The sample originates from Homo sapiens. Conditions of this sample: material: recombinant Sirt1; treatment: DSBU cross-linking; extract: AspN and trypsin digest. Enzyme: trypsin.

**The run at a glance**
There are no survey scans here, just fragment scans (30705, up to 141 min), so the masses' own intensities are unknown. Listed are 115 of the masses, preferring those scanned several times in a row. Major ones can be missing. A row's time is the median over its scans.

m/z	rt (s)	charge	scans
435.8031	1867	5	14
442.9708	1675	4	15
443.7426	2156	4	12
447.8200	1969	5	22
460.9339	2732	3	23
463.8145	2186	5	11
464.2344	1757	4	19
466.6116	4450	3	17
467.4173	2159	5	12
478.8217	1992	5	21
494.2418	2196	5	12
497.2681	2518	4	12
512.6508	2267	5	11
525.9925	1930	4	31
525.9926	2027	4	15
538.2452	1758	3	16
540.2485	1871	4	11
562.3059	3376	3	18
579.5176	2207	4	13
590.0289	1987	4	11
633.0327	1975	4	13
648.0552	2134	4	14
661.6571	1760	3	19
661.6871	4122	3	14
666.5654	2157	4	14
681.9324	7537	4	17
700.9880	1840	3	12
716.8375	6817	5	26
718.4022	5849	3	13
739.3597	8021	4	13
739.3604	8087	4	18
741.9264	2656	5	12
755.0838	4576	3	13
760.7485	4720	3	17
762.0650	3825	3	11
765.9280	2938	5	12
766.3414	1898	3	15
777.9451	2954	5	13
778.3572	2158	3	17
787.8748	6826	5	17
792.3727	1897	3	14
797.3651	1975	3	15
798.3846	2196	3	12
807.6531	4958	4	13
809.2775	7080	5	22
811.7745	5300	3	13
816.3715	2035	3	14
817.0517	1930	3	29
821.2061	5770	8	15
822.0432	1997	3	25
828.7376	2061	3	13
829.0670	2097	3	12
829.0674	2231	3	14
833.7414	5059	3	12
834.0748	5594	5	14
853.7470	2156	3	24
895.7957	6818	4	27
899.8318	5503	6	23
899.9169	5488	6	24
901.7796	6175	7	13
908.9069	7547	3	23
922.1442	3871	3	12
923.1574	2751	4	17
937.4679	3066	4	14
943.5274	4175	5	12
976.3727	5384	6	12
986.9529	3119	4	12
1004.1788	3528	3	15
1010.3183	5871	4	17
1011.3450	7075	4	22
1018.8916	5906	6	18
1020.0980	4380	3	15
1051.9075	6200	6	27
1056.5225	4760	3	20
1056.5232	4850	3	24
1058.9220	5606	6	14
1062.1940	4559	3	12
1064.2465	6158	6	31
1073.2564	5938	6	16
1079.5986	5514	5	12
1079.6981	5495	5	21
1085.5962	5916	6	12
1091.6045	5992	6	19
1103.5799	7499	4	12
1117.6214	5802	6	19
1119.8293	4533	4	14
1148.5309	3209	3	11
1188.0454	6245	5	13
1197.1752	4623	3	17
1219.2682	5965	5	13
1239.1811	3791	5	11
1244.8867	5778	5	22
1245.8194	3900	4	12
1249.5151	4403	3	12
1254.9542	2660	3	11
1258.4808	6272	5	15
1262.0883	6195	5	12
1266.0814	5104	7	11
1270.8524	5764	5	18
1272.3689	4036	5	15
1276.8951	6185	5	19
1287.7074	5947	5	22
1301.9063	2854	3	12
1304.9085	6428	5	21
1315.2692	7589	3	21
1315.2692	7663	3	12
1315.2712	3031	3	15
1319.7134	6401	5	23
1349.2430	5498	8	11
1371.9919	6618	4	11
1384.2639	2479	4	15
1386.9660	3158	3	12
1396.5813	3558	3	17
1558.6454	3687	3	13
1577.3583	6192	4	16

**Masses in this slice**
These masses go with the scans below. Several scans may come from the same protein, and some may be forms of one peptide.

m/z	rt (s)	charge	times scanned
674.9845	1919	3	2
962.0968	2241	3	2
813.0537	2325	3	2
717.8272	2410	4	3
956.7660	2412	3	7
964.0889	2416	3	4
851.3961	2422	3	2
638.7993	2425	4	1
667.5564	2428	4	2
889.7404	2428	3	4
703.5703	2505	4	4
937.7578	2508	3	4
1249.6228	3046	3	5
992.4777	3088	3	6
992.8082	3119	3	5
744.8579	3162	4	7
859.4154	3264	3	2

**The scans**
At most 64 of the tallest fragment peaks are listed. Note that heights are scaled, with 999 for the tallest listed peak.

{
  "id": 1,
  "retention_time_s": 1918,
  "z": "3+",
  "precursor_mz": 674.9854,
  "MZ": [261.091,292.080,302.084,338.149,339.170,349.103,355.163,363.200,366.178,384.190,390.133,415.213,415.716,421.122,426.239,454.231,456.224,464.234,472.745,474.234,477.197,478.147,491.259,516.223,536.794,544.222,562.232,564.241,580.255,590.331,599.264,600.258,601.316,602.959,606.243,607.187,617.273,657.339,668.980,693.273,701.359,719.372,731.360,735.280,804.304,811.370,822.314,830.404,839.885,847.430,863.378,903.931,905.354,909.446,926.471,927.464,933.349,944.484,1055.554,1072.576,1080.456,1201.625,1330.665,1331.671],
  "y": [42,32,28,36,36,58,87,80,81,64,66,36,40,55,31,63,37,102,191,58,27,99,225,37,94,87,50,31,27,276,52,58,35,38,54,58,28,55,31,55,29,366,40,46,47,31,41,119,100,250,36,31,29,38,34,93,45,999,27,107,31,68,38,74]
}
Assignments: 363.200 -> y3+ +TSR, 491.259 -> y4+ +Q, 590.331 -> y5+ +V, 719.372 -> y6+ +E, 847.430 -> y7+ +Q, 944.484 -> y8+ +P, 472.745 -> y8++, 1072.576 -> y9+ +K, 536.794 -> y9++, 1201.625 -> y10+ +E, 601.316 -> y10++, 1330.665 -> y11+ +E, 731.360 -> y12++ +M, 811.370 -> y13++ +C(cam), 839.885 -> y14++ +G, 903.931 -> y15++ +K, 602.959 -> y15+++, 562.232 -> b5+, 693.273 -> b6+ +M, 822.314 -> b7+ +E, 474.234 -> y4-NH3+, 701.359 -> y6-H2O+, 830.404 -> y7-NH3+, 415.213 -> y7-H2O++, 926.471 -> y8-H2O+, 927.464 -> y8-NH3+, 464.234 -> y8-NH3++, 1055.554 -> y9-NH3+, 384.190 -> b4-H2O+, 544.222 -> b5-H2O+, 804.304 -> b7-H2O+, 933.349 -> b8-H2O+, 668.980 -> parent-H2O+++, 261.091 -> internal ME, 292.080 -> internal C(cam)M, 349.103 -> internal GC(cam)M, 355.163 -> internal PQE, 390.133 -> internal MEE, 421.122 -> internal C(cam)ME, 454.231 -> internal PQEV, 477.197 -> internal KGC(cam)M, 478.147 -> internal GC(cam)ME
Likeliest peptide: ESKGC(cam)MEEKPQEVQTSR
Certainty: 99%
From: NAD-dependent protein deacetylase sirtuin-1 (SIRT1, Q96EB6)

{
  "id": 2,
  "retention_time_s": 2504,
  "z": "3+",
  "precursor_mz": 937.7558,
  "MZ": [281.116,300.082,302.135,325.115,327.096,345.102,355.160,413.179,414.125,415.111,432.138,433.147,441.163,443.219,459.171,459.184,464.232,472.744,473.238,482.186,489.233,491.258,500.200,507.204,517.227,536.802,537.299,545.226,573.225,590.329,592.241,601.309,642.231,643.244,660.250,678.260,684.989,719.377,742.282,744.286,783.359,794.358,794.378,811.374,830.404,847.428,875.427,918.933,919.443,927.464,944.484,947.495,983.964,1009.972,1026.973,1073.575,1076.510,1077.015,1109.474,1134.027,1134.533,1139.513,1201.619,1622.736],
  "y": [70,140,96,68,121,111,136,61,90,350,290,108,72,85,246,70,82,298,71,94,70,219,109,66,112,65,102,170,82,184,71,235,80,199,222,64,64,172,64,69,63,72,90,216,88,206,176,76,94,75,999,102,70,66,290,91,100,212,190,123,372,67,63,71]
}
Relative to scan 1, this peptide measures about 788.31 Da heavier. The peaks in common include that scan's y4+, y5+, y6+, y7+, y8+, y8++, y10+ and y10++.
Assignments: 491.258 -> y4+, 590.329 -> y5+ +V, 719.377 -> y6+ +E, 847.428 -> y7+ +Q, 944.484 -> y8+ +P, 472.744 -> y8++, 1201.619 -> y10+ +EK, 601.309 -> y10++, 811.374 -> y14++, 875.427 -> y15++ +K, 918.933 -> y16++ +S, 1026.973 -> y18++ +SE, 1076.510 -> y19++ +V, 1134.027 -> y20++ +D, 432.138 -> b4+, 545.226 -> b5+ +L, 660.250 -> b6+ +D, 830.404 -> y7-NH3+, 927.464 -> y8-NH3+, 464.232 -> y8-NH3++, 300.082 -> b3-NH3+, 414.125 -> b4-H2O+, 415.111 -> b4-NH3+, 642.231 -> b6-H2O+, 742.282 -> b7-NH3+, 517.227 -> a5+, 302.135 -> internal DVS, 355.160 -> internal PQE, 443.219 -> internal DLDV, 459.171 -> internal DDLD, 1077.015 -> y19++ isotope
Likeliest peptide: SNDDLDVSESKGCMEEKPQEVQTSR
Certainty: 99%
From: NAD-dependent protein deacetylase sirtuin-1 (SIRT1, Q96EB6)

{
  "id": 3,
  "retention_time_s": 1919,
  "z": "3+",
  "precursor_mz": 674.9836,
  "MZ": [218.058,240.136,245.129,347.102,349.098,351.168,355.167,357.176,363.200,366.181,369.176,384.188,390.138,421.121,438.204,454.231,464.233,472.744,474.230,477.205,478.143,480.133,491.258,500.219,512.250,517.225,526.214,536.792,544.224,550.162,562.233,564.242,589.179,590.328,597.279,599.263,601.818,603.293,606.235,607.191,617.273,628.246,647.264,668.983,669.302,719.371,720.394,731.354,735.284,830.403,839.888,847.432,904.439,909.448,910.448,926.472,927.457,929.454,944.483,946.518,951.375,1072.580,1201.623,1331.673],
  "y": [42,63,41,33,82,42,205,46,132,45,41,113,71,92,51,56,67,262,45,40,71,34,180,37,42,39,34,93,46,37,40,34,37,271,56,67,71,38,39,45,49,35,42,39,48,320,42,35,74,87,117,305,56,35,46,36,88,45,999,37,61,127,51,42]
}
The same precursor as scan 1 and at about the same time. The peaks in common include that scan's y7+, y8+, y8++, y9+, y9++, y10+, y12++ and y14++.
Assignments: 363.200 -> y3+ +TSR, 491.258 -> y4+ +Q, 590.328 -> y5+ +V, 719.371 -> y6+ +E, 847.432 -> y7+ +Q, 944.483 -> y8+ +P, 472.744 -> y8++, 1072.580 -> y9+ +K, 536.792 -> y9++, 1201.623 -> y10+ +E, 731.354 -> y12++ +ME, 839.888 -> y14++ +GC(cam), 562.233 -> b5+, 245.129 -> y2-NH3+, 474.230 -> y4-NH3+, 830.403 -> y7-NH3+, 926.472 -> y8-H2O+, 927.457 -> y8-NH3+, 464.233 -> y8-NH3++, 384.188 -> b4-H2O+, 544.224 -> b5-H2O+, 668.983 -> parent-H2O+++, 669.302 -> parent-NH3+++, 357.176 -> internal QEV, 390.138 -> internal MEE, 421.121 -> internal C(cam)ME, 454.231 -> internal PQEV, 478.143 -> internal GC(cam)ME, 550.162 -> internal C(cam)MEE
Likeliest peptide: ESKGC(cam)MEEKPQEVQTSR
Certainty: 99%
From: NAD-dependent protein deacetylase sirtuin-1 (SIRT1, Q96EB6)

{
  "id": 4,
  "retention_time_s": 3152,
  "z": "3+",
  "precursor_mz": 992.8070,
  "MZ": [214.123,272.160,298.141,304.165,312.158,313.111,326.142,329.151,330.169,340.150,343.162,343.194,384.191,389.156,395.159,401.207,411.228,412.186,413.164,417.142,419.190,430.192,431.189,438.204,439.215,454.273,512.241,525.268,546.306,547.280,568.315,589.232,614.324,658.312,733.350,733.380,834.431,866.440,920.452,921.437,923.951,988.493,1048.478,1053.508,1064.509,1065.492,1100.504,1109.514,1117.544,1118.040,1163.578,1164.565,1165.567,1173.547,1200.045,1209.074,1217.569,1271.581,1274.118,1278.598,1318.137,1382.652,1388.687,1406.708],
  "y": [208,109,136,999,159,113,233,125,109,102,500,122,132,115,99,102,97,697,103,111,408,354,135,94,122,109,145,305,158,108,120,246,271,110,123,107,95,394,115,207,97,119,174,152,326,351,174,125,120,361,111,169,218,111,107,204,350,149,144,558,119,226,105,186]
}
Assignments: 304.165 -> y2+ +ER, 419.190 -> y3+ +N(deam), 547.280 -> y4+ +K, 733.350 -> y6+ +GE, 921.437 -> y8+ +ST, 1065.492 -> y10+ +GS, 1164.565 -> y11+ +V, 1278.598 -> y12+ +N, 1406.708 -> y13+ +K, 866.440 -> y16++ +PDL, 1053.508 -> y19++ +MEN, 1117.544 -> y20++ +Q, 1217.569 -> y22++ +AE, 1274.118 -> y23++ +I, 214.123 -> b2+ +NV, 343.162 -> b3+ +E, 430.192 -> b4+ +S, 614.324 -> b6+ +IA, 658.312 -> y5-H2O+, 1048.478 -> y10-NH3+, 1388.687 -> y13-H2O+, 1173.547 -> y21-NH3++, 1209.074 -> y22-NH3++, 326.142 -> b3-NH3+, 412.186 -> b4-H2O+, 413.164 -> b4-NH3+, 525.268 -> b5-H2O+, 312.158 -> internal ESI-H2O, 329.151 -> internal AEQ, 330.169 -> internal ESI, 401.207 -> internal ESIA, 454.273 -> internal PDLK, 568.315 -> internal PDLKN, 1165.567 -> y11+ isotope
Likeliest peptide: NVESIAEQMENPDLKNVGSSTGEKN(deam)ER
Certainty: 98%
From: NAD-dependent protein deacetylase sirtuin-1 (SIRT1, Q96EB6)

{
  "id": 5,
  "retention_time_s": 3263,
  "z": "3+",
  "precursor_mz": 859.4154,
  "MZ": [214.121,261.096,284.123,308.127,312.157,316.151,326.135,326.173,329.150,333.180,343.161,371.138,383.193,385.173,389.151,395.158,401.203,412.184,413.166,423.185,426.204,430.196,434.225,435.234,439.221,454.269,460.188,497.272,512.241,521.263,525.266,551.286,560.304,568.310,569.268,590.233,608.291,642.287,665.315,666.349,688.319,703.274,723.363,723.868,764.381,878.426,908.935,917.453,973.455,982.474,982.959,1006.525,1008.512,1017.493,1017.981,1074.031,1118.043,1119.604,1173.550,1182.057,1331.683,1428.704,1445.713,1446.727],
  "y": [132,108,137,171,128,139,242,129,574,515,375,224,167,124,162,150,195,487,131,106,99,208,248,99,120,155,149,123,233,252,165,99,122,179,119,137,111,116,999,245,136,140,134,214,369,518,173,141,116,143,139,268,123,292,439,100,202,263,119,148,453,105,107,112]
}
Against scan 4, the neutral mass is about 400.17 Da lighter. The peaks in common include that scan's b2+, b3+ and b4+. Moved by the same mass: scan 4's y6+ to 333.180 (y3+ here), y8+ to 521.263 (y5+ here), y10+ to 665.315 (y7+ here), y11+ to 764.381 (y8+ here), y12+ to 878.426 (y9+ here).
Assignments: 333.180 -> y3+ +GEK, 434.225 -> y4+ +T, 521.263 -> y5+ +S, 608.291 -> y6+ +S, 665.315 -> y7+ +G, 764.381 -> y8+ +V, 878.426 -> y9+ +N, 1006.525 -> y10+ +K, 1119.604 -> y11+ +L, 560.304 -> y11++, 1331.683 -> y13+ +PD, 666.349 -> y13++, 1445.713 -> y14+ +N, 723.363 -> y14++, 917.453 -> y17++ +QME, 1017.493 -> y19++ +AE, 1074.031 -> y20++ +I, 1182.057 -> y22++ +ES, 214.121 -> b2+ +NV, 343.161 -> b3+ +E, 430.196 -> b4+ +S, 316.151 -> y3-NH3+, 1428.704 -> y14-NH3+, 908.935 -> y17-NH3++, 973.455 -> y18-NH3++, 1173.550 -> y22-NH3++, 326.135 -> b3-NH3+, 412.184 -> b4-H2O+, 413.166 -> b4-NH3+, 525.266 -> b5-H2O+, 326.173 -> internal PDL, 329.150 -> internal AEQ, 371.138 -> internal EQM-H2O, 389.151 -> internal EQM, 401.203 -> internal ESIA, 454.269 -> internal PDLK, 460.188 -> internal AEQM, 568.310 -> internal PDLKN, 723.868 -> y14++ isotope, 1446.727 -> y14+ isotope
Likeliest peptide: NVESIAEQMENPDLKNVGSSTGEK
Certainty: 99%
From: NAD-dependent protein deacetylase sirtuin-1 (SIRT1, Q96EB6)

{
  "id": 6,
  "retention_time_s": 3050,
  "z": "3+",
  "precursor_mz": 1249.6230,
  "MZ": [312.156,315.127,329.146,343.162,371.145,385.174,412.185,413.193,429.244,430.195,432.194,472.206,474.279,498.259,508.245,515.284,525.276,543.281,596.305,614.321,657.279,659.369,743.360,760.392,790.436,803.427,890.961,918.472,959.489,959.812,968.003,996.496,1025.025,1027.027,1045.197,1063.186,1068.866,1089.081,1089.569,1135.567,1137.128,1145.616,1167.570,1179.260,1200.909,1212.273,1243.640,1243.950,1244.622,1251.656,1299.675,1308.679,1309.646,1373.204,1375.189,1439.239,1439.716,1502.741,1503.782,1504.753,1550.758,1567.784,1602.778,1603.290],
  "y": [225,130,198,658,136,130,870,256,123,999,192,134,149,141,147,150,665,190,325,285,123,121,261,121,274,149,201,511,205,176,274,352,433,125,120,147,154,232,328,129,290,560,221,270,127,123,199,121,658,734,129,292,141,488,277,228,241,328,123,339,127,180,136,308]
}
Compared with scan 5, the neutral mass is about 1170.62 Da heavier. Shared peaks include that scan's b3+ and b4+. Moved by the same mass, divided by the ion's charge: that scan's y3+ to 1503.782 (y14+ here), y11++ to 1145.616 (y22++ here), y13++ to 1251.656 (y24++ here), y14++ to 1308.679 (y25++ here), y17++ to 1502.741 (y28++ here).
Assignments: 790.436 -> y8+, 659.369 -> y12++, 1503.782 -> y14+ +GE, 918.472 -> y18++, 968.003 -> y19++ +V, 1025.025 -> y20++ +N, 1089.081 -> y21++ +K, 1145.616 -> y22++ +L, 1251.656 -> y24++ +PD, 1308.679 -> y25++ +N, 1373.204 -> y26++ +E, 1502.741 -> y28++ +QM, 1602.778 -> y30++ +AE, 1135.567 -> y32+++ +SI, 343.162 -> b3+ +NVE, 430.195 -> b4+ +S, 543.281 -> b5+ +I, 614.321 -> b6+ +A, 743.360 -> b7+ +E, 959.489 -> y19-NH3++, 1299.675 -> y25-H2O++, 412.185 -> b4-H2O+, 525.276 -> b5-H2O+, 596.305 -> b6-H2O+, 515.284 -> a5+, 1243.950 -> parent-NH3+++, 329.146 -> internal AEQ, 1603.290 -> y30++ isotope
Likeliest peptide: NVESIAEQMENPDLKNVGSSTGEKNERTSVAGTVR
Certainty: 90%
From: NAD-dependent protein deacetylase sirtuin-1 (SIRT1, Q96EB6)

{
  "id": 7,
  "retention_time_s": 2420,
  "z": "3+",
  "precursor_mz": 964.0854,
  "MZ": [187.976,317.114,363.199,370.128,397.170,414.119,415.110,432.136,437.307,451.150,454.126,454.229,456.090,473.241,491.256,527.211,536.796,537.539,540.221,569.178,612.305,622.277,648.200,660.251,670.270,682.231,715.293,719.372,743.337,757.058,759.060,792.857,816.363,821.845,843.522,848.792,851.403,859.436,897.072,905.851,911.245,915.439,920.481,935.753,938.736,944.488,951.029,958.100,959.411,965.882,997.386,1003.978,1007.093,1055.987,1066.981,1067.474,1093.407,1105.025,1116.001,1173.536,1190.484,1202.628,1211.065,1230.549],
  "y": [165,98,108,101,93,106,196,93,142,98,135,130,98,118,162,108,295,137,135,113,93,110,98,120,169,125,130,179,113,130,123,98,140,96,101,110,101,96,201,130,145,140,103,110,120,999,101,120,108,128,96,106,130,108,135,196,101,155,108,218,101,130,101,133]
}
Assignments: 363.199 -> y3+ +TSR, 491.256 -> y4+ +Q, 719.372 -> y6+ +EV, 944.488 -> y8+ +PQ, 536.796 -> y9++ +K, 1105.025 -> y19++, 1173.536 -> y20++ +D(na), 897.072 -> y23+++ +DDL, 317.114 -> b3+ +SND, 432.136 -> b4+ +D, 682.231 -> b6+ +LD(na), 997.386 -> b9+ +VSE, 715.293 -> b13++, 473.241 -> y4-H2O+, 414.119 -> b4-H2O+, 415.110 -> b4-NH3+, 527.211 -> b5-H2O+, 958.100 -> parent-H2O+++
Likeliest peptide: SNDDLDVSESKGC(cam)MEEKPQEVQTSR, carrying a sodium ion in place of a proton (+21.982 Da) at an undetermined site
Certainty: 40%
From: NAD-dependent protein deacetylase sirtuin-1 (SIRT1, Q96EB6), if the peptide is right

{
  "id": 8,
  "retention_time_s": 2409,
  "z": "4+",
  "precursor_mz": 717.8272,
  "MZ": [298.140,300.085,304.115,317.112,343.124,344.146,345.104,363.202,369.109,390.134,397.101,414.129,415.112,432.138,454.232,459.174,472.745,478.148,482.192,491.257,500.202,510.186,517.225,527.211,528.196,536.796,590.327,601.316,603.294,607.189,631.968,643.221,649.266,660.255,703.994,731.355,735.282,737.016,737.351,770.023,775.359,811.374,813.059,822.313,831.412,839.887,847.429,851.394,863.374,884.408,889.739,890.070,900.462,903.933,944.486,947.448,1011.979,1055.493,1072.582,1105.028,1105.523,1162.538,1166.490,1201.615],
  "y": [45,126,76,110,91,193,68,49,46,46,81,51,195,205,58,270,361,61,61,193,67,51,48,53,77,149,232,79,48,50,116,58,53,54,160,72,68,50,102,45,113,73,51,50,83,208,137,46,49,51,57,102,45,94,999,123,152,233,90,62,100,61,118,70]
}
Compared with scan 2, the neutral mass is about 57.03 Da heavier. The peaks in common include that scan's b6+, y4+, y5+, y7+, y8+, y8++, y10+ and y10++. Shifted by that mass, divided by the ion's charge: scan 2's y14++ to 839.887, y15++ to 903.933, y16++ to 947.448, y18++ to 1055.493, y19++ to 1105.028.
Assignments: 363.202 -> y3+ +TSR, 491.257 -> y4+ +Q, 590.327 -> y5+ +V, 847.429 -> y7+ +QE, 944.486 -> y8+ +P, 472.745 -> y8++, 1072.582 -> y9+ +K, 536.796 -> y9++, 1201.615 -> y10+ +E, 601.316 -> y10++, 731.355 -> y12++ +ME, 811.374 -> y13++ +C(cam), 839.887 -> y14++ +G, 903.933 -> y15++ +K, 947.448 -> y16++ +S, 631.968 -> y16+++, 1011.979 -> y17++ +E, 1055.493 -> y18++ +S, 703.994 -> y18+++, 1105.028 -> y19++ +V, 737.016 -> y19+++, 1162.538 -> y20++ +D, 775.359 -> y20+++, 813.059 -> y21+++ +L, 851.394 -> y22+++ +D, 889.739 -> y23+++ +D, 317.112 -> b3+ +SND, 432.138 -> b4+ +D, 660.255 -> b6+ +LD, 300.085 -> b3-NH3+, 414.129 -> b4-H2O+, 415.112 -> b4-NH3+, 527.211 -> b5-H2O+, 528.196 -> b5-NH3+, 643.221 -> b6-NH3+, 304.115 -> internal SES, 344.146 -> internal DDL, 345.104 -> internal NDD, 390.134 -> internal MEE, 454.232 -> internal PQEV, 459.174 -> internal DDLD, 478.148 -> internal GC(cam)ME, 737.351 -> y19+++ isotope, 890.070 -> y23+++ isotope, 1105.523 -> y19++ isotope
Likeliest peptide: SNDDLDVSESKGC(cam)MEEKPQEVQTSR
Certainty: 99%
From: NAD-dependent protein deacetylase sirtuin-1 (SIRT1, Q96EB6)

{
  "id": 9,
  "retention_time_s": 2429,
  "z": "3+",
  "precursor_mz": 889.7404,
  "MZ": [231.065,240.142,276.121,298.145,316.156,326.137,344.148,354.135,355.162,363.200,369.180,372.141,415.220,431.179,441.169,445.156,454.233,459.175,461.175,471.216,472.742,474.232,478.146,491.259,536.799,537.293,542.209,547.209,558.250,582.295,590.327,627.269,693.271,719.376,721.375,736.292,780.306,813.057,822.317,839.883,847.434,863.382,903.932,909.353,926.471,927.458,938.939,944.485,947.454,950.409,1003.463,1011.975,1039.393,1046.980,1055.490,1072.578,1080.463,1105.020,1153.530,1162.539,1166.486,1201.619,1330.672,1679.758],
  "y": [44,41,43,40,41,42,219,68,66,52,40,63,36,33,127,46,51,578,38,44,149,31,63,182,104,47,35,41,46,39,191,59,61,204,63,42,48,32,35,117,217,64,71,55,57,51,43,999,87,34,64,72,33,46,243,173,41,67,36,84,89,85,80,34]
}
Relative to scan 2, this peptide measures about 144.05 Da lighter. Recurring here: scan 2's y4+, y5+, y6+, y7+, y8+, y8++ and y10+.
Assignments: 363.200 -> y3+ +TSR, 491.259 -> y4+ +Q, 590.327 -> y5+ +V, 719.376 -> y6+ +E, 847.434 -> y7+ +Q, 944.485 -> y8+ +P, 472.742 -> y8++, 1072.578 -> y9+ +K, 536.799 -> y9++, 1201.619 -> y10+ +E, 1330.672 -> y11+ +E, 839.883 -> y14++ +GC(cam)M, 903.932 -> y15++ +K, 947.454 -> y16++ +S, 1011.975 -> y17++ +E, 1055.490 -> y18++ +S, 1105.020 -> y19++ +V, 1162.539 -> y20++ +D, 813.057 -> y21+++ +L, 231.065 -> b2+ +DD, 344.148 -> b3+ +L, 459.175 -> b4+ +D, 558.250 -> b5+ +V, 474.232 -> y4-NH3+, 415.220 -> y7-H2O++, 926.471 -> y8-H2O+, 927.458 -> y8-NH3+, 938.939 -> y16-NH3++, 1003.463 -> y17-NH3++, 1046.980 -> y18-NH3++, 1153.530 -> y20-H2O++, 326.137 -> b3-H2O+, 441.169 -> b4-H2O+, 627.269 -> b6-H2O+, 1080.463 -> b19-NH3++, 316.156 -> a3+, 431.179 -> a4+, 355.162 -> internal PQE, 454.233 -> internal PQEV, 478.146 -> internal GC(cam)ME, 582.295 -> internal PQEVQ
Likeliest peptide: DDLDVSESKGC(cam)MEEKPQEVQTSR
Certainty: 99%
From: NAD-dependent protein deacetylase sirtuin-1 (SIRT1, Q96EB6)

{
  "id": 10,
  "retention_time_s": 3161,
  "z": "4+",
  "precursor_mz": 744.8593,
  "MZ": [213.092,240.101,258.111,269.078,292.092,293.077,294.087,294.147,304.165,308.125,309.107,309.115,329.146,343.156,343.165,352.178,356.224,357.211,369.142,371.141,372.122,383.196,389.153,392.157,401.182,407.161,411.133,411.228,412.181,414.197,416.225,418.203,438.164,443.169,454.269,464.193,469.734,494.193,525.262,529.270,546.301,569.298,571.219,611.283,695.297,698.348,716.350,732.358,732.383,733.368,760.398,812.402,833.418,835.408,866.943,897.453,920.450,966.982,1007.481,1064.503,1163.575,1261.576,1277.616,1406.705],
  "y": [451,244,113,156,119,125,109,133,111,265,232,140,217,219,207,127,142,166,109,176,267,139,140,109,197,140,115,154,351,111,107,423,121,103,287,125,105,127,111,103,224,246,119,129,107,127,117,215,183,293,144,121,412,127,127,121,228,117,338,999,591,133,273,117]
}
Assignments: 304.165 -> y2+ +ER, 418.203 -> y3+ +N, 546.301 -> y4+ +K, 732.358 -> y6+ +GE, 833.418 -> y7+ +T, 920.450 -> y8+ +S, 1007.481 -> y9+ +S, 1064.503 -> y10+ +G, 1163.575 -> y11+ +V, 1277.616 -> y12+ +N, 343.165 -> b3+ +NVE, 401.182 -> y3-NH3+, 529.270 -> y4-NH3+, 412.181 -> b4-H2O+, 525.262 -> b5-H2O+, 329.146 -> internal AEQ, 371.141 -> internal EQM-H2O, 389.153 -> internal EQM, 454.269 -> internal PDLK
Likeliest peptide: NVESIAEQMENPDLKNVGSSTGEKNER at M+1
Certainty: 45%
Runners-up: NVESIAEQMENPDLKN(deam)VGSSTGEKNER 20%; NVESIAEQMEN(deam)PDLKNVGSSTGEKNER 10%; NVESIAEQ(deam)MENPDLKNVGSSTGEKNER 5%
From: NAD-dependent protein deacetylase sirtuin-1 (SIRT1, Q96EB6)

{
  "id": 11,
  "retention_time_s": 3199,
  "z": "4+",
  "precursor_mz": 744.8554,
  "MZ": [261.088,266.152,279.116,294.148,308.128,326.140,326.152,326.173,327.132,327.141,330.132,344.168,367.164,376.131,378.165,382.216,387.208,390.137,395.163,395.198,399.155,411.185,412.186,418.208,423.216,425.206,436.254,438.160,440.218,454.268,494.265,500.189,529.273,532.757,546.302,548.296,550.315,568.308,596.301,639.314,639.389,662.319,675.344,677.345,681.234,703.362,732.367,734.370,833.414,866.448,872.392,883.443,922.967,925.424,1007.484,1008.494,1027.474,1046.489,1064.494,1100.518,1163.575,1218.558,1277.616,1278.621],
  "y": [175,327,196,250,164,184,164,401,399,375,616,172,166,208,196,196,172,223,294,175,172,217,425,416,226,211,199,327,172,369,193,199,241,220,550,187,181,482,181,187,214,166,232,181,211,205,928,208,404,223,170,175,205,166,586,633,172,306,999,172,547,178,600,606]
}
Assignments: 418.208 -> y3+ +NER, 546.302 -> y4+ +K, 675.344 -> y5+ +E, 732.367 -> y6+ +G, 833.414 -> y7+ +T, 1007.484 -> y9+ +SS, 1064.494 -> y10+ +G, 532.757 -> y10++, 1163.575 -> y11+ +V, 1277.616 -> y12+ +N, 639.314 -> y12++, 703.362 -> y13++ +K, 922.967 -> y17++, 872.392 -> b8+, 529.273 -> y4-NH3+, 1046.489 -> y10-H2O+, 326.140 -> b3-NH3+, 412.186 -> b4-H2O+, 596.301 -> b6-H2O+, 326.173 -> internal PDL, 327.132 -> internal NPD, 330.132 -> internal AEQ(deam), 390.137 -> internal EQ(deam)M, 440.218 -> internal NPDL, 454.268 -> internal PDLK, 1008.494 -> y9+ isotope, 1278.621 -> y12+ isotope
Likeliest peptide: NVESIAEQ(deam)MENPDLKNVGSSTGEKNER
Certainty: 65%
Runners-up: NVESIAEQMEN(deam)PDLKNVGSSTGEKNER 5%; N(deam)VESIAEQMENPDLKNVGSSTGEKNER 5%
The peaks do not settle the modification site.
From: NAD-dependent protein deacetylase sirtuin-1 (SIRT1, Q96EB6), if the peptide is right

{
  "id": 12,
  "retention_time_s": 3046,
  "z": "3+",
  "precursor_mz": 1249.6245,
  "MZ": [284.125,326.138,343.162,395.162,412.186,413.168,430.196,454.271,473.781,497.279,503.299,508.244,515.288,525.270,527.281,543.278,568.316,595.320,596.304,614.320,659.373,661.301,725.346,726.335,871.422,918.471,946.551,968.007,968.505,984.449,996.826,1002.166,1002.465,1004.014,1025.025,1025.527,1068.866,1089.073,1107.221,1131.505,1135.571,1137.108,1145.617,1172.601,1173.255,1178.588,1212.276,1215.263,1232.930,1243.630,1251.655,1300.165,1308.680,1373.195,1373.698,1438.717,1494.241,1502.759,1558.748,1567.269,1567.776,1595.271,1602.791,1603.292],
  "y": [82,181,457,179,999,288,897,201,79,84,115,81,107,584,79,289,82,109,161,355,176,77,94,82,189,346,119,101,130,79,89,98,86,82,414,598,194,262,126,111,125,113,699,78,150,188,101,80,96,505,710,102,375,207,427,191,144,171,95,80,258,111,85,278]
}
Same precursor as scan 6 and at about the same time. The peaks in common include that scan's y21++, y22++, y24++, y25++, y26++, y28++, y30++ and y32+++.
Assignments: 503.299 -> y5+, 946.551 -> y9+, 473.781 -> y9++, 595.320 -> y11++ +NE, 659.373 -> y12++ +K, 918.471 -> y18++, 968.007 -> y19++ +V, 1025.025 -> y20++ +N, 1089.073 -> y21++ +K, 1145.617 -> y22++ +L, 1251.655 -> y24++ +PD, 1308.680 -> y25++ +N, 1373.195 -> y26++ +E, 1438.717 -> y27++ +M, 1502.759 -> y28++ +Q, 1567.269 -> y29++ +E, 1602.791 -> y30++ +A, 1135.571 -> y32+++ +SI, 1178.588 -> y33+++ +E, 343.162 -> b3+ +NVE, 430.196 -> b4+ +S, 543.278 -> b5+ +I, 614.320 -> b6+ +A, 871.422 -> b8+ +EQ, 1002.465 -> b9+ +M, 1131.505 -> b10+ +E, 1172.601 -> y11-NH3+, 1137.108 -> y22-NH3++, 1300.165 -> y25-NH3++, 1494.241 -> y28-NH3++, 1558.748 -> y29-NH3++, 326.138 -> b3-NH3+, 412.186 -> b4-H2O+, 413.168 -> b4-NH3+, 525.270 -> b5-H2O+, 596.304 -> b6-H2O+, 725.346 -> b7-H2O+, 726.335 -> b7-NH3+, 984.449 -> b9-H2O+, 515.288 -> a5+, 1243.630 -> parent-H2O+++, 454.271 -> internal PDLK, 568.316 -> internal PDLKN, 968.505 -> y19++ isotope, 1025.527 -> y20++ isotope, 1373.698 -> y26++ isotope, 1567.776 -> y29++ isotope, 1603.292 -> y30++ isotope
Likeliest peptide: NVESIAEQMENPDLKNVGSSTGEKNERTSVAGTVR
Certainty: 99%
From: NAD-dependent protein deacetylase sirtuin-1 (SIRT1, Q96EB6)

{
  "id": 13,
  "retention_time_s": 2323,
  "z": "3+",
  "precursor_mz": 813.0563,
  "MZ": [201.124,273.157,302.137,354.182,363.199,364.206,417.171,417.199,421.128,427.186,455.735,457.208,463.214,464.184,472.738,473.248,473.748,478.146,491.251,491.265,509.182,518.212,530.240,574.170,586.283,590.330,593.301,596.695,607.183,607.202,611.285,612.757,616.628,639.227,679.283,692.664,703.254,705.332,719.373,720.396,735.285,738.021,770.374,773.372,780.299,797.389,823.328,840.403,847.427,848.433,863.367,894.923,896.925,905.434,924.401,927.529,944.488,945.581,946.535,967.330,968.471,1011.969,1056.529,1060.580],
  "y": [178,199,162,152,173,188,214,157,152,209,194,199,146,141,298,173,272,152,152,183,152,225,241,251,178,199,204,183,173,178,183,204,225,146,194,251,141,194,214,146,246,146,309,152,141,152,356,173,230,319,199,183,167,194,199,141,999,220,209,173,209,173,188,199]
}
Relative to scan 9, this peptide measures about 230.05 Da lighter. Recurring here: that scan's y3+, y4+, y5+, y6+, y7+, y8+, y8++ and y17++.
Assignments: 363.199 -> y3+ +TSR, 491.251 -> y4+ +Q, 590.330 -> y5+ +V, 719.373 -> y6+ +E, 847.427 -> y7+ +Q, 944.488 -> y8+ +P, 472.738 -> y8++, 1011.969 -> y17++, 924.401 -> b16++, 473.248 -> y4-H2O+, 894.923 -> y15-H2O++, 201.124 -> a2+, 273.157 -> internal SKG, 302.137 -> internal DVS, 478.146 -> internal GC(cam)ME
Likeliest peptide: LDVSESKGC(cam)MEEKPQEVQTSR
Certainty: 90%
From: NAD-dependent protein deacetylase sirtuin-1 (SIRT1, Q96EB6)

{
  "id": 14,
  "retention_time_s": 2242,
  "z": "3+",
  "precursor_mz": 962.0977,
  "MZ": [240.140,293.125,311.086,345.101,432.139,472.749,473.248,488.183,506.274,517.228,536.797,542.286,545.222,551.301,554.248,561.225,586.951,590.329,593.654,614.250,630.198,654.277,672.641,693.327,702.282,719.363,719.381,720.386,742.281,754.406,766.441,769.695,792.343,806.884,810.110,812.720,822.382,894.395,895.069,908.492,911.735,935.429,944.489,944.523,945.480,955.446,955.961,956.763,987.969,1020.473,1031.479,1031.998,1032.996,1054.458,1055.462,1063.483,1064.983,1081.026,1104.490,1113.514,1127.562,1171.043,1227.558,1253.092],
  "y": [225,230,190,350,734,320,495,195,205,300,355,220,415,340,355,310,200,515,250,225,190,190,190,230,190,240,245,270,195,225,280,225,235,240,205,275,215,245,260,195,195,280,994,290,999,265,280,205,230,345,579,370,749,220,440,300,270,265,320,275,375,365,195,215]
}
Relative to scan 8, this peptide measures about 15.99 Da heavier. Recurring here: scan 8's b4+, y5+, y8+, y8++ and y9++. Moved by the same mass, divided by the ion's charge: scan 8's y16++ to 955.446, y18++ to 1063.483, y23+++ to 895.069.
Assignments: 590.329 -> y5+, 944.489 -> y8+ +PQE, 472.749 -> y8++, 536.797 -> y9++ +K, 955.446 -> y16++, 1063.483 -> y18++ +SE, 895.069 -> y23+++, 432.139 -> b4+, 545.222 -> b5+ +L, 473.248 -> y4-H2O+, 1031.479 -> y18-CH4SO++, 517.228 -> a5+
Likeliest peptide: SNDDLDVSESKGC(cam)M(ox)EEKPQEVQTSR
Certainty: 90%
From: NAD-dependent protein deacetylase sirtuin-1 (SIRT1, Q96EB6)

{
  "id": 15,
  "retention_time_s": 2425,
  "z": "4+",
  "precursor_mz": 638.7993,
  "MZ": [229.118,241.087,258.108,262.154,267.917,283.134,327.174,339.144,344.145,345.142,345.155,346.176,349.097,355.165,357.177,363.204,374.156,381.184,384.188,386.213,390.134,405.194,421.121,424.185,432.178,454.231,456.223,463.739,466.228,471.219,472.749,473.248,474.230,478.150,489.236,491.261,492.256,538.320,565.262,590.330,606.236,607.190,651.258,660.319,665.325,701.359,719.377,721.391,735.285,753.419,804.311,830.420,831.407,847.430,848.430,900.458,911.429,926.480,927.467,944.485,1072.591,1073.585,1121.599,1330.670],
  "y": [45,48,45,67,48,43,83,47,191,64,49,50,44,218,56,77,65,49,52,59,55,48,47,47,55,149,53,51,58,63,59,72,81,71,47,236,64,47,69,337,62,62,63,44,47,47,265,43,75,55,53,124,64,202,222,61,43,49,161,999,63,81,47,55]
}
Against scan 13, the neutral mass is about 115.02 Da heavier. The peaks in common include scan 13's y3+, y4+, y5+, y6+, y7+, y8+ and y8++.
Assignments: 262.154 -> y2+ +SR, 363.204 -> y3+ +T, 491.261 -> y4+ +Q, 590.330 -> y5+ +V, 719.377 -> y6+ +E, 847.430 -> y7+ +Q, 944.485 -> y8+ +P, 472.749 -> y8++, 1072.591 -> y9+ +K, 1330.670 -> y11+ +EE, 229.118 -> b2+ +DL, 344.145 -> b3+ +D, 466.228 -> b9++, 346.176 -> y3-NH3+, 473.248 -> y4-H2O+, 474.230 -> y4-NH3+, 701.359 -> y6-H2O+, 830.420 -> y7-NH3+, 926.480 -> y8-H2O+, 927.467 -> y8-NH3+, 463.739 -> y8-H2O++, 258.108 -> internal QE, 355.165 -> internal PQE, 357.177 -> internal QEV, 390.134 -> internal MEE, 454.231 -> internal PQEV, 478.150 -> internal GC(cam)ME
Likeliest peptide: DLDVSESKGC(cam)MEEKPQEVQTSR
Certainty: 99%
From: NAD-dependent protein deacetylase sirtuin-1 (SIRT1, Q96EB6)

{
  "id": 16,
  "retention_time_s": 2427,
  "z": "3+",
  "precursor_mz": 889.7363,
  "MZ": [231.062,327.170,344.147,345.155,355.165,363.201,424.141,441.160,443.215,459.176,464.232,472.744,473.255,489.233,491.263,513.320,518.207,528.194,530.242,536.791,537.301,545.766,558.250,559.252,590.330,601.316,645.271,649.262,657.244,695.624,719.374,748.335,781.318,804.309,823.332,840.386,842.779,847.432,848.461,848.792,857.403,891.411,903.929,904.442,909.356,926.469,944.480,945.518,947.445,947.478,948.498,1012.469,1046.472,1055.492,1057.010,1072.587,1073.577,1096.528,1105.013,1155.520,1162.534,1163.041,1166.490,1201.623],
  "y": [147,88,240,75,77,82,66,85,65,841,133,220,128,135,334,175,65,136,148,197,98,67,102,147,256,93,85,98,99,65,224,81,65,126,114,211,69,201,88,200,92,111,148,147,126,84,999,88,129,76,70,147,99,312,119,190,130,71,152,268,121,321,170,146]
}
The same precursor as scan 9 and at about the same time. Recurring here: that scan's y9+, y9++, y10+, y15++, y16++, y18++, y19++ and y20++.
Assignments: 363.201 -> y3+ +TSR, 491.263 -> y4+ +Q, 590.330 -> y5+ +V, 719.374 -> y6+ +E, 847.432 -> y7+ +Q, 944.480 -> y8+ +P, 472.744 -> y8++, 1072.587 -> y9+ +K, 536.791 -> y9++, 1201.623 -> y10+ +E, 601.316 -> y10++, 903.929 -> y15++, 947.445 -> y16++ +S, 1055.492 -> y18++ +SE, 1105.013 -> y19++ +V, 1162.534 -> y20++ +D, 231.062 -> b2+ +DD, 344.147 -> b3+ +L, 459.176 -> b4+ +D, 558.250 -> b5+ +V, 645.271 -> b6+ +S, 1046.472 -> b10+, 473.255 -> y4-H2O+, 926.469 -> y8-H2O+, 464.232 -> y8-NH3++, 1096.528 -> y19-NH3++, 441.160 -> b4-H2O+, 355.165 -> internal PQE, 443.215 -> internal DLDV, 1163.041 -> y20++ isotope
Likeliest peptide: DDLDVSESKGC(cam)MEEKPQEVQTSR
Certainty: 99%
From: NAD-dependent protein deacetylase sirtuin-1 (SIRT1, Q96EB6)

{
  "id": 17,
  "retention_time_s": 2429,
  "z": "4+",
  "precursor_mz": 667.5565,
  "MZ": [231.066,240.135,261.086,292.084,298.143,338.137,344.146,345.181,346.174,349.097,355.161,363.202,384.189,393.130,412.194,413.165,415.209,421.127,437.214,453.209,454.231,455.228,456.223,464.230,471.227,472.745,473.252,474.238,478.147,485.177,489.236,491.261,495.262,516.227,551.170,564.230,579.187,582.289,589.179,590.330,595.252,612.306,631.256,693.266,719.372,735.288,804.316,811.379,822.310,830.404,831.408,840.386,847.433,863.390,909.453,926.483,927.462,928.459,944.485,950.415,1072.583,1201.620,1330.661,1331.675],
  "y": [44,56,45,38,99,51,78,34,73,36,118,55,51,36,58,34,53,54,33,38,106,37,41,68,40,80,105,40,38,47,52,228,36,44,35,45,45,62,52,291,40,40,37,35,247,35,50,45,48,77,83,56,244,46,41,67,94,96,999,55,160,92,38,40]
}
Same neutral mass as scan 9, in a different charge state and at about the same time. The peaks in common include that scan's y5+, y6+, y7+, y8+, y8++, y9+, y10+ and y11+.
Assignments: 363.202 -> y3+ +TSR, 491.261 -> y4+ +Q, 590.330 -> y5+ +V, 719.372 -> y6+ +E, 847.433 -> y7+ +Q, 944.485 -> y8+ +P, 472.745 -> y8++, 1072.583 -> y9+ +K, 1201.620 -> y10+ +E, 1330.661 -> y11+ +E, 811.379 -> y13++ +C(cam)M, 231.066 -> b2+ +DD, 344.146 -> b3+ +L, 346.174 -> y3-NH3+, 473.252 -> y4-H2O+, 474.238 -> y4-NH3+, 830.404 -> y7-NH3+, 415.209 -> y7-H2O++, 926.483 -> y8-H2O+, 927.462 -> y8-NH3+, 464.230 -> y8-NH3++, 345.181 -> internal ESK, 355.161 -> internal PQE, 421.127 -> internal C(cam)ME, 454.231 -> internal PQEV, 478.147 -> internal GC(cam)ME, 582.289 -> internal PQEVQ, 928.459 -> y8-NH3+ isotope, 1331.675 -> y11+ isotope
Likeliest peptide: DDLDVSESKGC(cam)MEEKPQEVQTSR
Certainty: 99%
From: NAD-dependent protein deacetylase sirtuin-1 (SIRT1, Q96EB6)

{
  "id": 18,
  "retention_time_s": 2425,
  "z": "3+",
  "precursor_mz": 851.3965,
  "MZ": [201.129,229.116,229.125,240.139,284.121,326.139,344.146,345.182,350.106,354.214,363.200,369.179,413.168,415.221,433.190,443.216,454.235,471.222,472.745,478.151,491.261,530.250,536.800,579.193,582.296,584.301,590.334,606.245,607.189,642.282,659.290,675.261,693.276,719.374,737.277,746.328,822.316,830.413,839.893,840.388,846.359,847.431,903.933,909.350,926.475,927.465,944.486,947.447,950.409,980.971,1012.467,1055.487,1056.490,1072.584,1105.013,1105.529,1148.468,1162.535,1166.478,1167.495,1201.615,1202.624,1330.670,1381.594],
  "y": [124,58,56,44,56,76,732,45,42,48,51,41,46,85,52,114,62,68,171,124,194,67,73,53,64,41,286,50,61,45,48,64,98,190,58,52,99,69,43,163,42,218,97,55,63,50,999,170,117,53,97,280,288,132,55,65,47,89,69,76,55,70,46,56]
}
The same neutral mass as scan 15, at another charge and at about the same time. Recurring here: scan 15's y4+, y5+, y6+, y7+, y8+, y8++, y9+ and y11+.
Assignments: 363.200 -> y3+ +TSR, 491.261 -> y4+ +Q, 590.334 -> y5+ +V, 719.374 -> y6+ +E, 847.431 -> y7+ +Q, 944.486 -> y8+ +P, 472.745 -> y8++, 1072.584 -> y9+ +K, 536.800 -> y9++, 1201.615 -> y10+ +E, 1330.670 -> y11+ +E, 839.893 -> y14++ +GC(cam)M, 903.933 -> y15++ +K, 947.447 -> y16++ +S, 1055.487 -> y18++ +SE, 1105.013 -> y19++ +V, 1162.535 -> y20++ +D, 229.116 -> b2+ +DL, 344.146 -> b3+ +D, 443.216 -> b4+ +V, 530.250 -> b5+ +S, 659.290 -> b6+ +E, 746.328 -> b7+ +S, 830.413 -> y7-NH3+, 415.221 -> y7-H2O++, 926.475 -> y8-H2O+, 927.465 -> y8-NH3+, 326.139 -> b3-H2O+, 354.214 -> internal KPQ, 433.190 -> internal SKGC(cam), 454.235 -> internal PQEV, 582.296 -> internal PQEVQ, 1202.624 -> y10+ isotope
Likeliest peptide: DLDVSESKGC(cam)MEEKPQEVQTSR
Certainty: 99%
From: NAD-dependent protein deacetylase sirtuin-1 (SIRT1, Q96EB6)

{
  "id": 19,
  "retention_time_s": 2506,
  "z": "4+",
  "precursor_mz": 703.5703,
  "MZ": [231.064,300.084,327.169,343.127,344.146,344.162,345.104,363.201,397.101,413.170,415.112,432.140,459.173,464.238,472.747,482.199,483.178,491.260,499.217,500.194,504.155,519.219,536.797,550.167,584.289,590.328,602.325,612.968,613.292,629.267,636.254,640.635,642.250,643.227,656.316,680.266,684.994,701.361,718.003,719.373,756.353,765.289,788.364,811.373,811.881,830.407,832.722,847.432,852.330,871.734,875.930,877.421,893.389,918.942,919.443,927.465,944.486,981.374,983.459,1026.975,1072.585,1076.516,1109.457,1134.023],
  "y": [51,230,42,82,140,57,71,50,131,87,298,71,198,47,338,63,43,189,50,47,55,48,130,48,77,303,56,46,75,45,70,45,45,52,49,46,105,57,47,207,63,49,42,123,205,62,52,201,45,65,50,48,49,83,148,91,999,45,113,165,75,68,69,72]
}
Same neutral mass as scan 2, at another charge and at about the same time. The peaks in common include scan 2's y7+, y8+, y8++, y14++, y16++, y18++, y19++ and y20++.
Assignments: 363.201 -> y3+ +TSR, 491.260 -> y4+ +Q, 590.328 -> y5+ +V, 719.373 -> y6+ +E, 847.432 -> y7+ +Q, 944.486 -> y8+ +P, 472.747 -> y8++, 1072.585 -> y9+ +K, 536.797 -> y9++, 811.373 -> y14++, 918.942 -> y16++ +SK, 612.968 -> y16+++, 983.459 -> y17++ +E, 1026.975 -> y18++ +S, 684.994 -> y18+++, 1076.516 -> y19++ +V, 718.003 -> y19+++, 1134.023 -> y20++ +D, 756.353 -> y20+++, 432.140 -> b4+, 701.361 -> y6-H2O+, 830.407 -> y7-NH3+, 927.465 -> y8-NH3+, 464.238 -> y8-NH3++, 300.084 -> b3-NH3+, 415.112 -> b4-NH3+, 642.250 -> b6-H2O+, 643.227 -> b6-NH3+, 231.064 -> internal DD, 344.146 -> internal DDL, 345.104 -> internal NDD, 459.173 -> internal DDLD, 811.881 -> y14++ isotope, 919.443 -> y16++ isotope
Likeliest peptide: SNDDLDVSESKGCMEEKPQEVQTSR
Certainty: 99%
From: NAD-dependent protein deacetylase sirtuin-1 (SIRT1, Q96EB6)

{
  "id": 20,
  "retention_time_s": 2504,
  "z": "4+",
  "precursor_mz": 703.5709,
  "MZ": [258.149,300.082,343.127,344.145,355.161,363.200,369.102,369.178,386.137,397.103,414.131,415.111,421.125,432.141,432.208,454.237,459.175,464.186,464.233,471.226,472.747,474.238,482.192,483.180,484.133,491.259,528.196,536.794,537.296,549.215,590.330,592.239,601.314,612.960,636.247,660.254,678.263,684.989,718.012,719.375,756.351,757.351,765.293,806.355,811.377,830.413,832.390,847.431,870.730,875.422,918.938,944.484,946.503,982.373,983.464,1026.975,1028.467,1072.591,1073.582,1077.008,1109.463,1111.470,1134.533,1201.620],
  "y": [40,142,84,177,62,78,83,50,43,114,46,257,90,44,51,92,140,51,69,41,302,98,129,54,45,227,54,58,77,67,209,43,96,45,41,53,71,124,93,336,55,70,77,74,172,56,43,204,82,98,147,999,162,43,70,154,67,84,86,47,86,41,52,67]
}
Same precursor as scan 19 and at about the same time. The peaks in common include scan 19's y14++, y16++, y16+++, y17++, y18++, y18+++, y19+++ and y20+++.
Assignments: 363.200 -> y3+ +TSR, 491.259 -> y4+ +Q, 590.330 -> y5+ +V, 719.375 -> y6+ +E, 847.431 -> y7+ +Q, 944.484 -> y8+ +P, 472.747 -> y8++, 1072.591 -> y9+ +K, 536.794 -> y9++, 1201.620 -> y10+ +E, 601.314 -> y10++, 811.377 -> y14++, 875.422 -> y15++ +K, 918.938 -> y16++ +S, 612.960 -> y16+++, 983.464 -> y17++ +E, 1026.975 -> y18++ +S, 684.989 -> y18+++, 718.012 -> y19+++ +V, 756.351 -> y20+++ +D, 832.390 -> y22+++ +DL, 870.730 -> y23+++ +D, 432.141 -> b4+, 660.254 -> b6+ +LD, 1111.470 -> b20++, 474.238 -> y4-NH3+, 830.413 -> y7-NH3+, 464.233 -> y8-NH3++, 300.082 -> b3-NH3+, 414.131 -> b4-H2O+, 415.111 -> b4-NH3+, 528.196 -> b5-NH3+, 344.145 -> internal DDL, 355.161 -> internal PQE, 421.125 -> internal GCME, 459.175 -> internal DDLD, 537.296 -> y9++ isotope
Likeliest peptide: SNDDLDVSESKGCMEEKPQEVQTSR
Certainty: 99%
From: NAD-dependent protein deacetylase sirtuin-1 (SIRT1, Q96EB6)

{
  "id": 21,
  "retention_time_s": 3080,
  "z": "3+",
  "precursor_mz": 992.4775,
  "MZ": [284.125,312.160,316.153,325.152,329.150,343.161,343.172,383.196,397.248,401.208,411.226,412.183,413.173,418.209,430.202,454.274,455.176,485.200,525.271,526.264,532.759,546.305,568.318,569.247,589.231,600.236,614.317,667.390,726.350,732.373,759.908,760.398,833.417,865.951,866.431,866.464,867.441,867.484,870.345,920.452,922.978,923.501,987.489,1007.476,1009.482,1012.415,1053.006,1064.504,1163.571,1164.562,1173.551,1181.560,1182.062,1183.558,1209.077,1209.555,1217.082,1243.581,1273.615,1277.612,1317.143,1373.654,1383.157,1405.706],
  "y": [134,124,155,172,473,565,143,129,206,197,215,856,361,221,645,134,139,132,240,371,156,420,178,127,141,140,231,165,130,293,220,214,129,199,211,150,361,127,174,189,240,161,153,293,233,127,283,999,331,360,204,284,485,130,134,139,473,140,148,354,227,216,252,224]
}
Against scan 4, this peptide measures about 0.99 Da lighter. The peaks in common include scan 4's b3+, b4+ and b6+. Moved by the same mass: scan 4's y3+ to 418.209, y4+ to 546.305, y6+ to 732.373, y8+ to 920.452, y10+ to 1064.504.
Assignments: 418.209 -> y3+ +NER, 546.305 -> y4+ +K, 732.373 -> y6+ +GE, 833.417 -> y7+ +T, 920.452 -> y8+ +S, 1007.476 -> y9+ +S, 1064.504 -> y10+ +G, 532.759 -> y10++, 1163.571 -> y11+ +V, 1277.612 -> y12+ +N, 1405.706 -> y13+ +K, 759.908 -> y14++ +L, 865.951 -> y16++ +PD, 922.978 -> y17++ +N, 987.489 -> y18++ +E, 1053.006 -> y19++ +M, 1181.560 -> y21++ +EQ, 1217.082 -> y22++ +A, 1273.615 -> y23++ +I, 1317.143 -> y24++ +S, 343.161 -> b3+ +NVE, 430.202 -> b4+ +S, 614.317 -> b6+ +IA, 325.152 -> b3-H2O+, 412.183 -> b4-H2O+, 413.173 -> b4-NH3+, 525.271 -> b5-H2O+, 526.264 -> b5-NH3+, 726.350 -> b7-NH3+, 316.153 -> internal VES, 329.150 -> internal AEQ, 401.208 -> internal ESIA, 1182.062 -> y21++ isotope
Likeliest peptide: NVESIAEQMENPDLKNVGSSTGEKNER
Certainty: 99%
From: NAD-dependent protein deacetylase sirtuin-1 (SIRT1, Q96EB6)

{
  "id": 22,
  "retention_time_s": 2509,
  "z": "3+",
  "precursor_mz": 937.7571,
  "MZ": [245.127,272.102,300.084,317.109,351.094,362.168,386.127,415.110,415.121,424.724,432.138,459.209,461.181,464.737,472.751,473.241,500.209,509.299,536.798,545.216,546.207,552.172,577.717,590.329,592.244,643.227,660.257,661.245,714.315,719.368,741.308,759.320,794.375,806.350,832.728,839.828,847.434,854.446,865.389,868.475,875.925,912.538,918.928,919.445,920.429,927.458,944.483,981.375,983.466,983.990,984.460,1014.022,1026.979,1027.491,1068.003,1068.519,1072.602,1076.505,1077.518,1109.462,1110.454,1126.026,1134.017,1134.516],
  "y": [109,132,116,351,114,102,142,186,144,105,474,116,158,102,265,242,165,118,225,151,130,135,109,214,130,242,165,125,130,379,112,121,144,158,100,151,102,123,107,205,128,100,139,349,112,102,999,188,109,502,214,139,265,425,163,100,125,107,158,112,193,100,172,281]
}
The same neutral mass as scan 19, in a different charge state and at about the same time. Shared peaks include that scan's y8++, y9+, y9++, y16++, y17++, y18++, y19++ and y20++.
Assignments: 590.329 -> y5+, 719.368 -> y6+ +E, 847.434 -> y7+ +Q, 944.483 -> y8+ +P, 472.751 -> y8++, 1072.602 -> y9+ +K, 536.798 -> y9++, 918.928 -> y16++, 983.466 -> y17++ +E, 1026.979 -> y18++ +S, 1076.505 -> y19++ +V, 1134.017 -> y20++ +D, 317.109 -> b3+ +SND, 432.138 -> b4+ +D, 545.216 -> b5+ +L, 660.257 -> b6+ +D, 759.320 -> b7+ +V, 741.308 -> b14++, 245.127 -> y2-NH3+, 473.241 -> y4-H2O+, 927.458 -> y8-NH3+, 1068.003 -> y19-NH3++, 300.084 -> b3-NH3+, 415.110 -> b4-NH3+, 643.227 -> b6-NH3+, 1134.516 -> y20++ isotope
Likeliest peptide: SNDDLDVSESKGCMEEKPQEVQTSR
Certainty: 99%
From: NAD-dependent protein deacetylase sirtuin-1 (SIRT1, Q96EB6)

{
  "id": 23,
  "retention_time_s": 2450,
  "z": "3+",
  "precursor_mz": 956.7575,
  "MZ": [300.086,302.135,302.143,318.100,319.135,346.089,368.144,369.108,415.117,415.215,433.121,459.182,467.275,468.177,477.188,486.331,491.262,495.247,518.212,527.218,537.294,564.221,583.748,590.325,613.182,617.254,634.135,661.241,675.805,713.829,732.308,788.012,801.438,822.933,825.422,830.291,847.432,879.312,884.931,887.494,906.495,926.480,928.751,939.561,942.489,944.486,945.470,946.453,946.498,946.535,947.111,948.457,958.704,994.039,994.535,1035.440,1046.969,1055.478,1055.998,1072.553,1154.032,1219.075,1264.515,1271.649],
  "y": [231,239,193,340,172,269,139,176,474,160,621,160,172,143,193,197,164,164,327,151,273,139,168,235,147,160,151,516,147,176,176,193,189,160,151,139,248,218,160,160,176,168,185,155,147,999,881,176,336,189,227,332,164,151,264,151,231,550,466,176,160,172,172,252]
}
Same neutral mass as scan 8, at another charge. Shared peaks include that scan's y4+, y5+, y7+, y8+ and y18++.
Assignments: 491.262 -> y4+, 590.325 -> y5+ +V, 847.432 -> y7+ +QE, 944.486 -> y8+ +P, 1055.478 -> y18++, 1219.075 -> y21++ +LDV, 415.215 -> y7-H2O++, 926.480 -> y8-H2O+, 1046.969 -> y18-NH3++, 1154.032 -> y20-NH3++, 300.086 -> b3-NH3+, 415.117 -> b4-NH3+, 527.218 -> b5-H2O+, 302.135 -> internal DVS
Likeliest peptide: SNDDLDVSESKGC(cam)MEEKPQEVQTSR
Certainty: 90%
From: NAD-dependent protein deacetylase sirtuin-1 (SIRT1, Q96EB6)

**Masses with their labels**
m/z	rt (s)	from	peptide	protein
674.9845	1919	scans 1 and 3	ESKGC(cam)MEEKPQEVQTSR	SIRT1
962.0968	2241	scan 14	SNDDLDVSESKGC(cam)M(ox)EEKPQEVQTSR	SIRT1
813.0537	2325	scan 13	LDVSESKGC(cam)MEEKPQEVQTSR	SIRT1
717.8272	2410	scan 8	SNDDLDVSESKGC(cam)MEEKPQEVQTSR	SIRT1
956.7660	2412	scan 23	SNDDLDVSESKGC(cam)MEEKPQEVQTSR	SIRT1
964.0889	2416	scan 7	SNDDLDVSESKGC(cam)MEEKPQEVQTSR + a sodium ion in place of a proton (+21.982 Da) (site open) (only a guess)	SIRT1, if the peptide is right
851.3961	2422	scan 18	DLDVSESKGC(cam)MEEKPQEVQTSR	SIRT1
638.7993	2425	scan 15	DLDVSESKGC(cam)MEEKPQEVQTSR	SIRT1
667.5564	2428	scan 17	DDLDVSESKGC(cam)MEEKPQEVQTSR	SIRT1
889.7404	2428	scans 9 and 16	DDLDVSESKGC(cam)MEEKPQEVQTSR	SIRT1
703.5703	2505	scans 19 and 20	SNDDLDVSESKGCMEEKPQEVQTSR	SIRT1
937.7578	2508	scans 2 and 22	SNDDLDVSESKGCMEEKPQEVQTSR	SIRT1
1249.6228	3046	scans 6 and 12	NVESIAEQMENPDLKNVGSSTGEKNERTSVAGTVR	SIRT1
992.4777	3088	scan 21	NVESIAEQMENPDLKNVGSSTGEKNER	SIRT1
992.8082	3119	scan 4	NVESIAEQMENPDLKNVGSSTGEKN(deam)ER	SIRT1
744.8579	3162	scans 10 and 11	NVESIAEQ(deam)MENPDLKNVGSSTGEKNER (uncertain)	SIRT1, if the peptide is right
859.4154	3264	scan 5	NVESIAEQMENPDLKNVGSSTGEK	SIRT1

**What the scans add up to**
- Scans 1, 2, 3, 4, 5, 6, 8, 9, 10, 12, 13, 14, 15, 16, 17, 18, 19, 20, 21, 22 and 23: 8 peptides of NAD-dependent protein deacetylase sirtuin-1 (SIRT1, Q96EB6). These scans cover residues 562-621 of its 747 residues. Scans 7 and 11 may belong here too.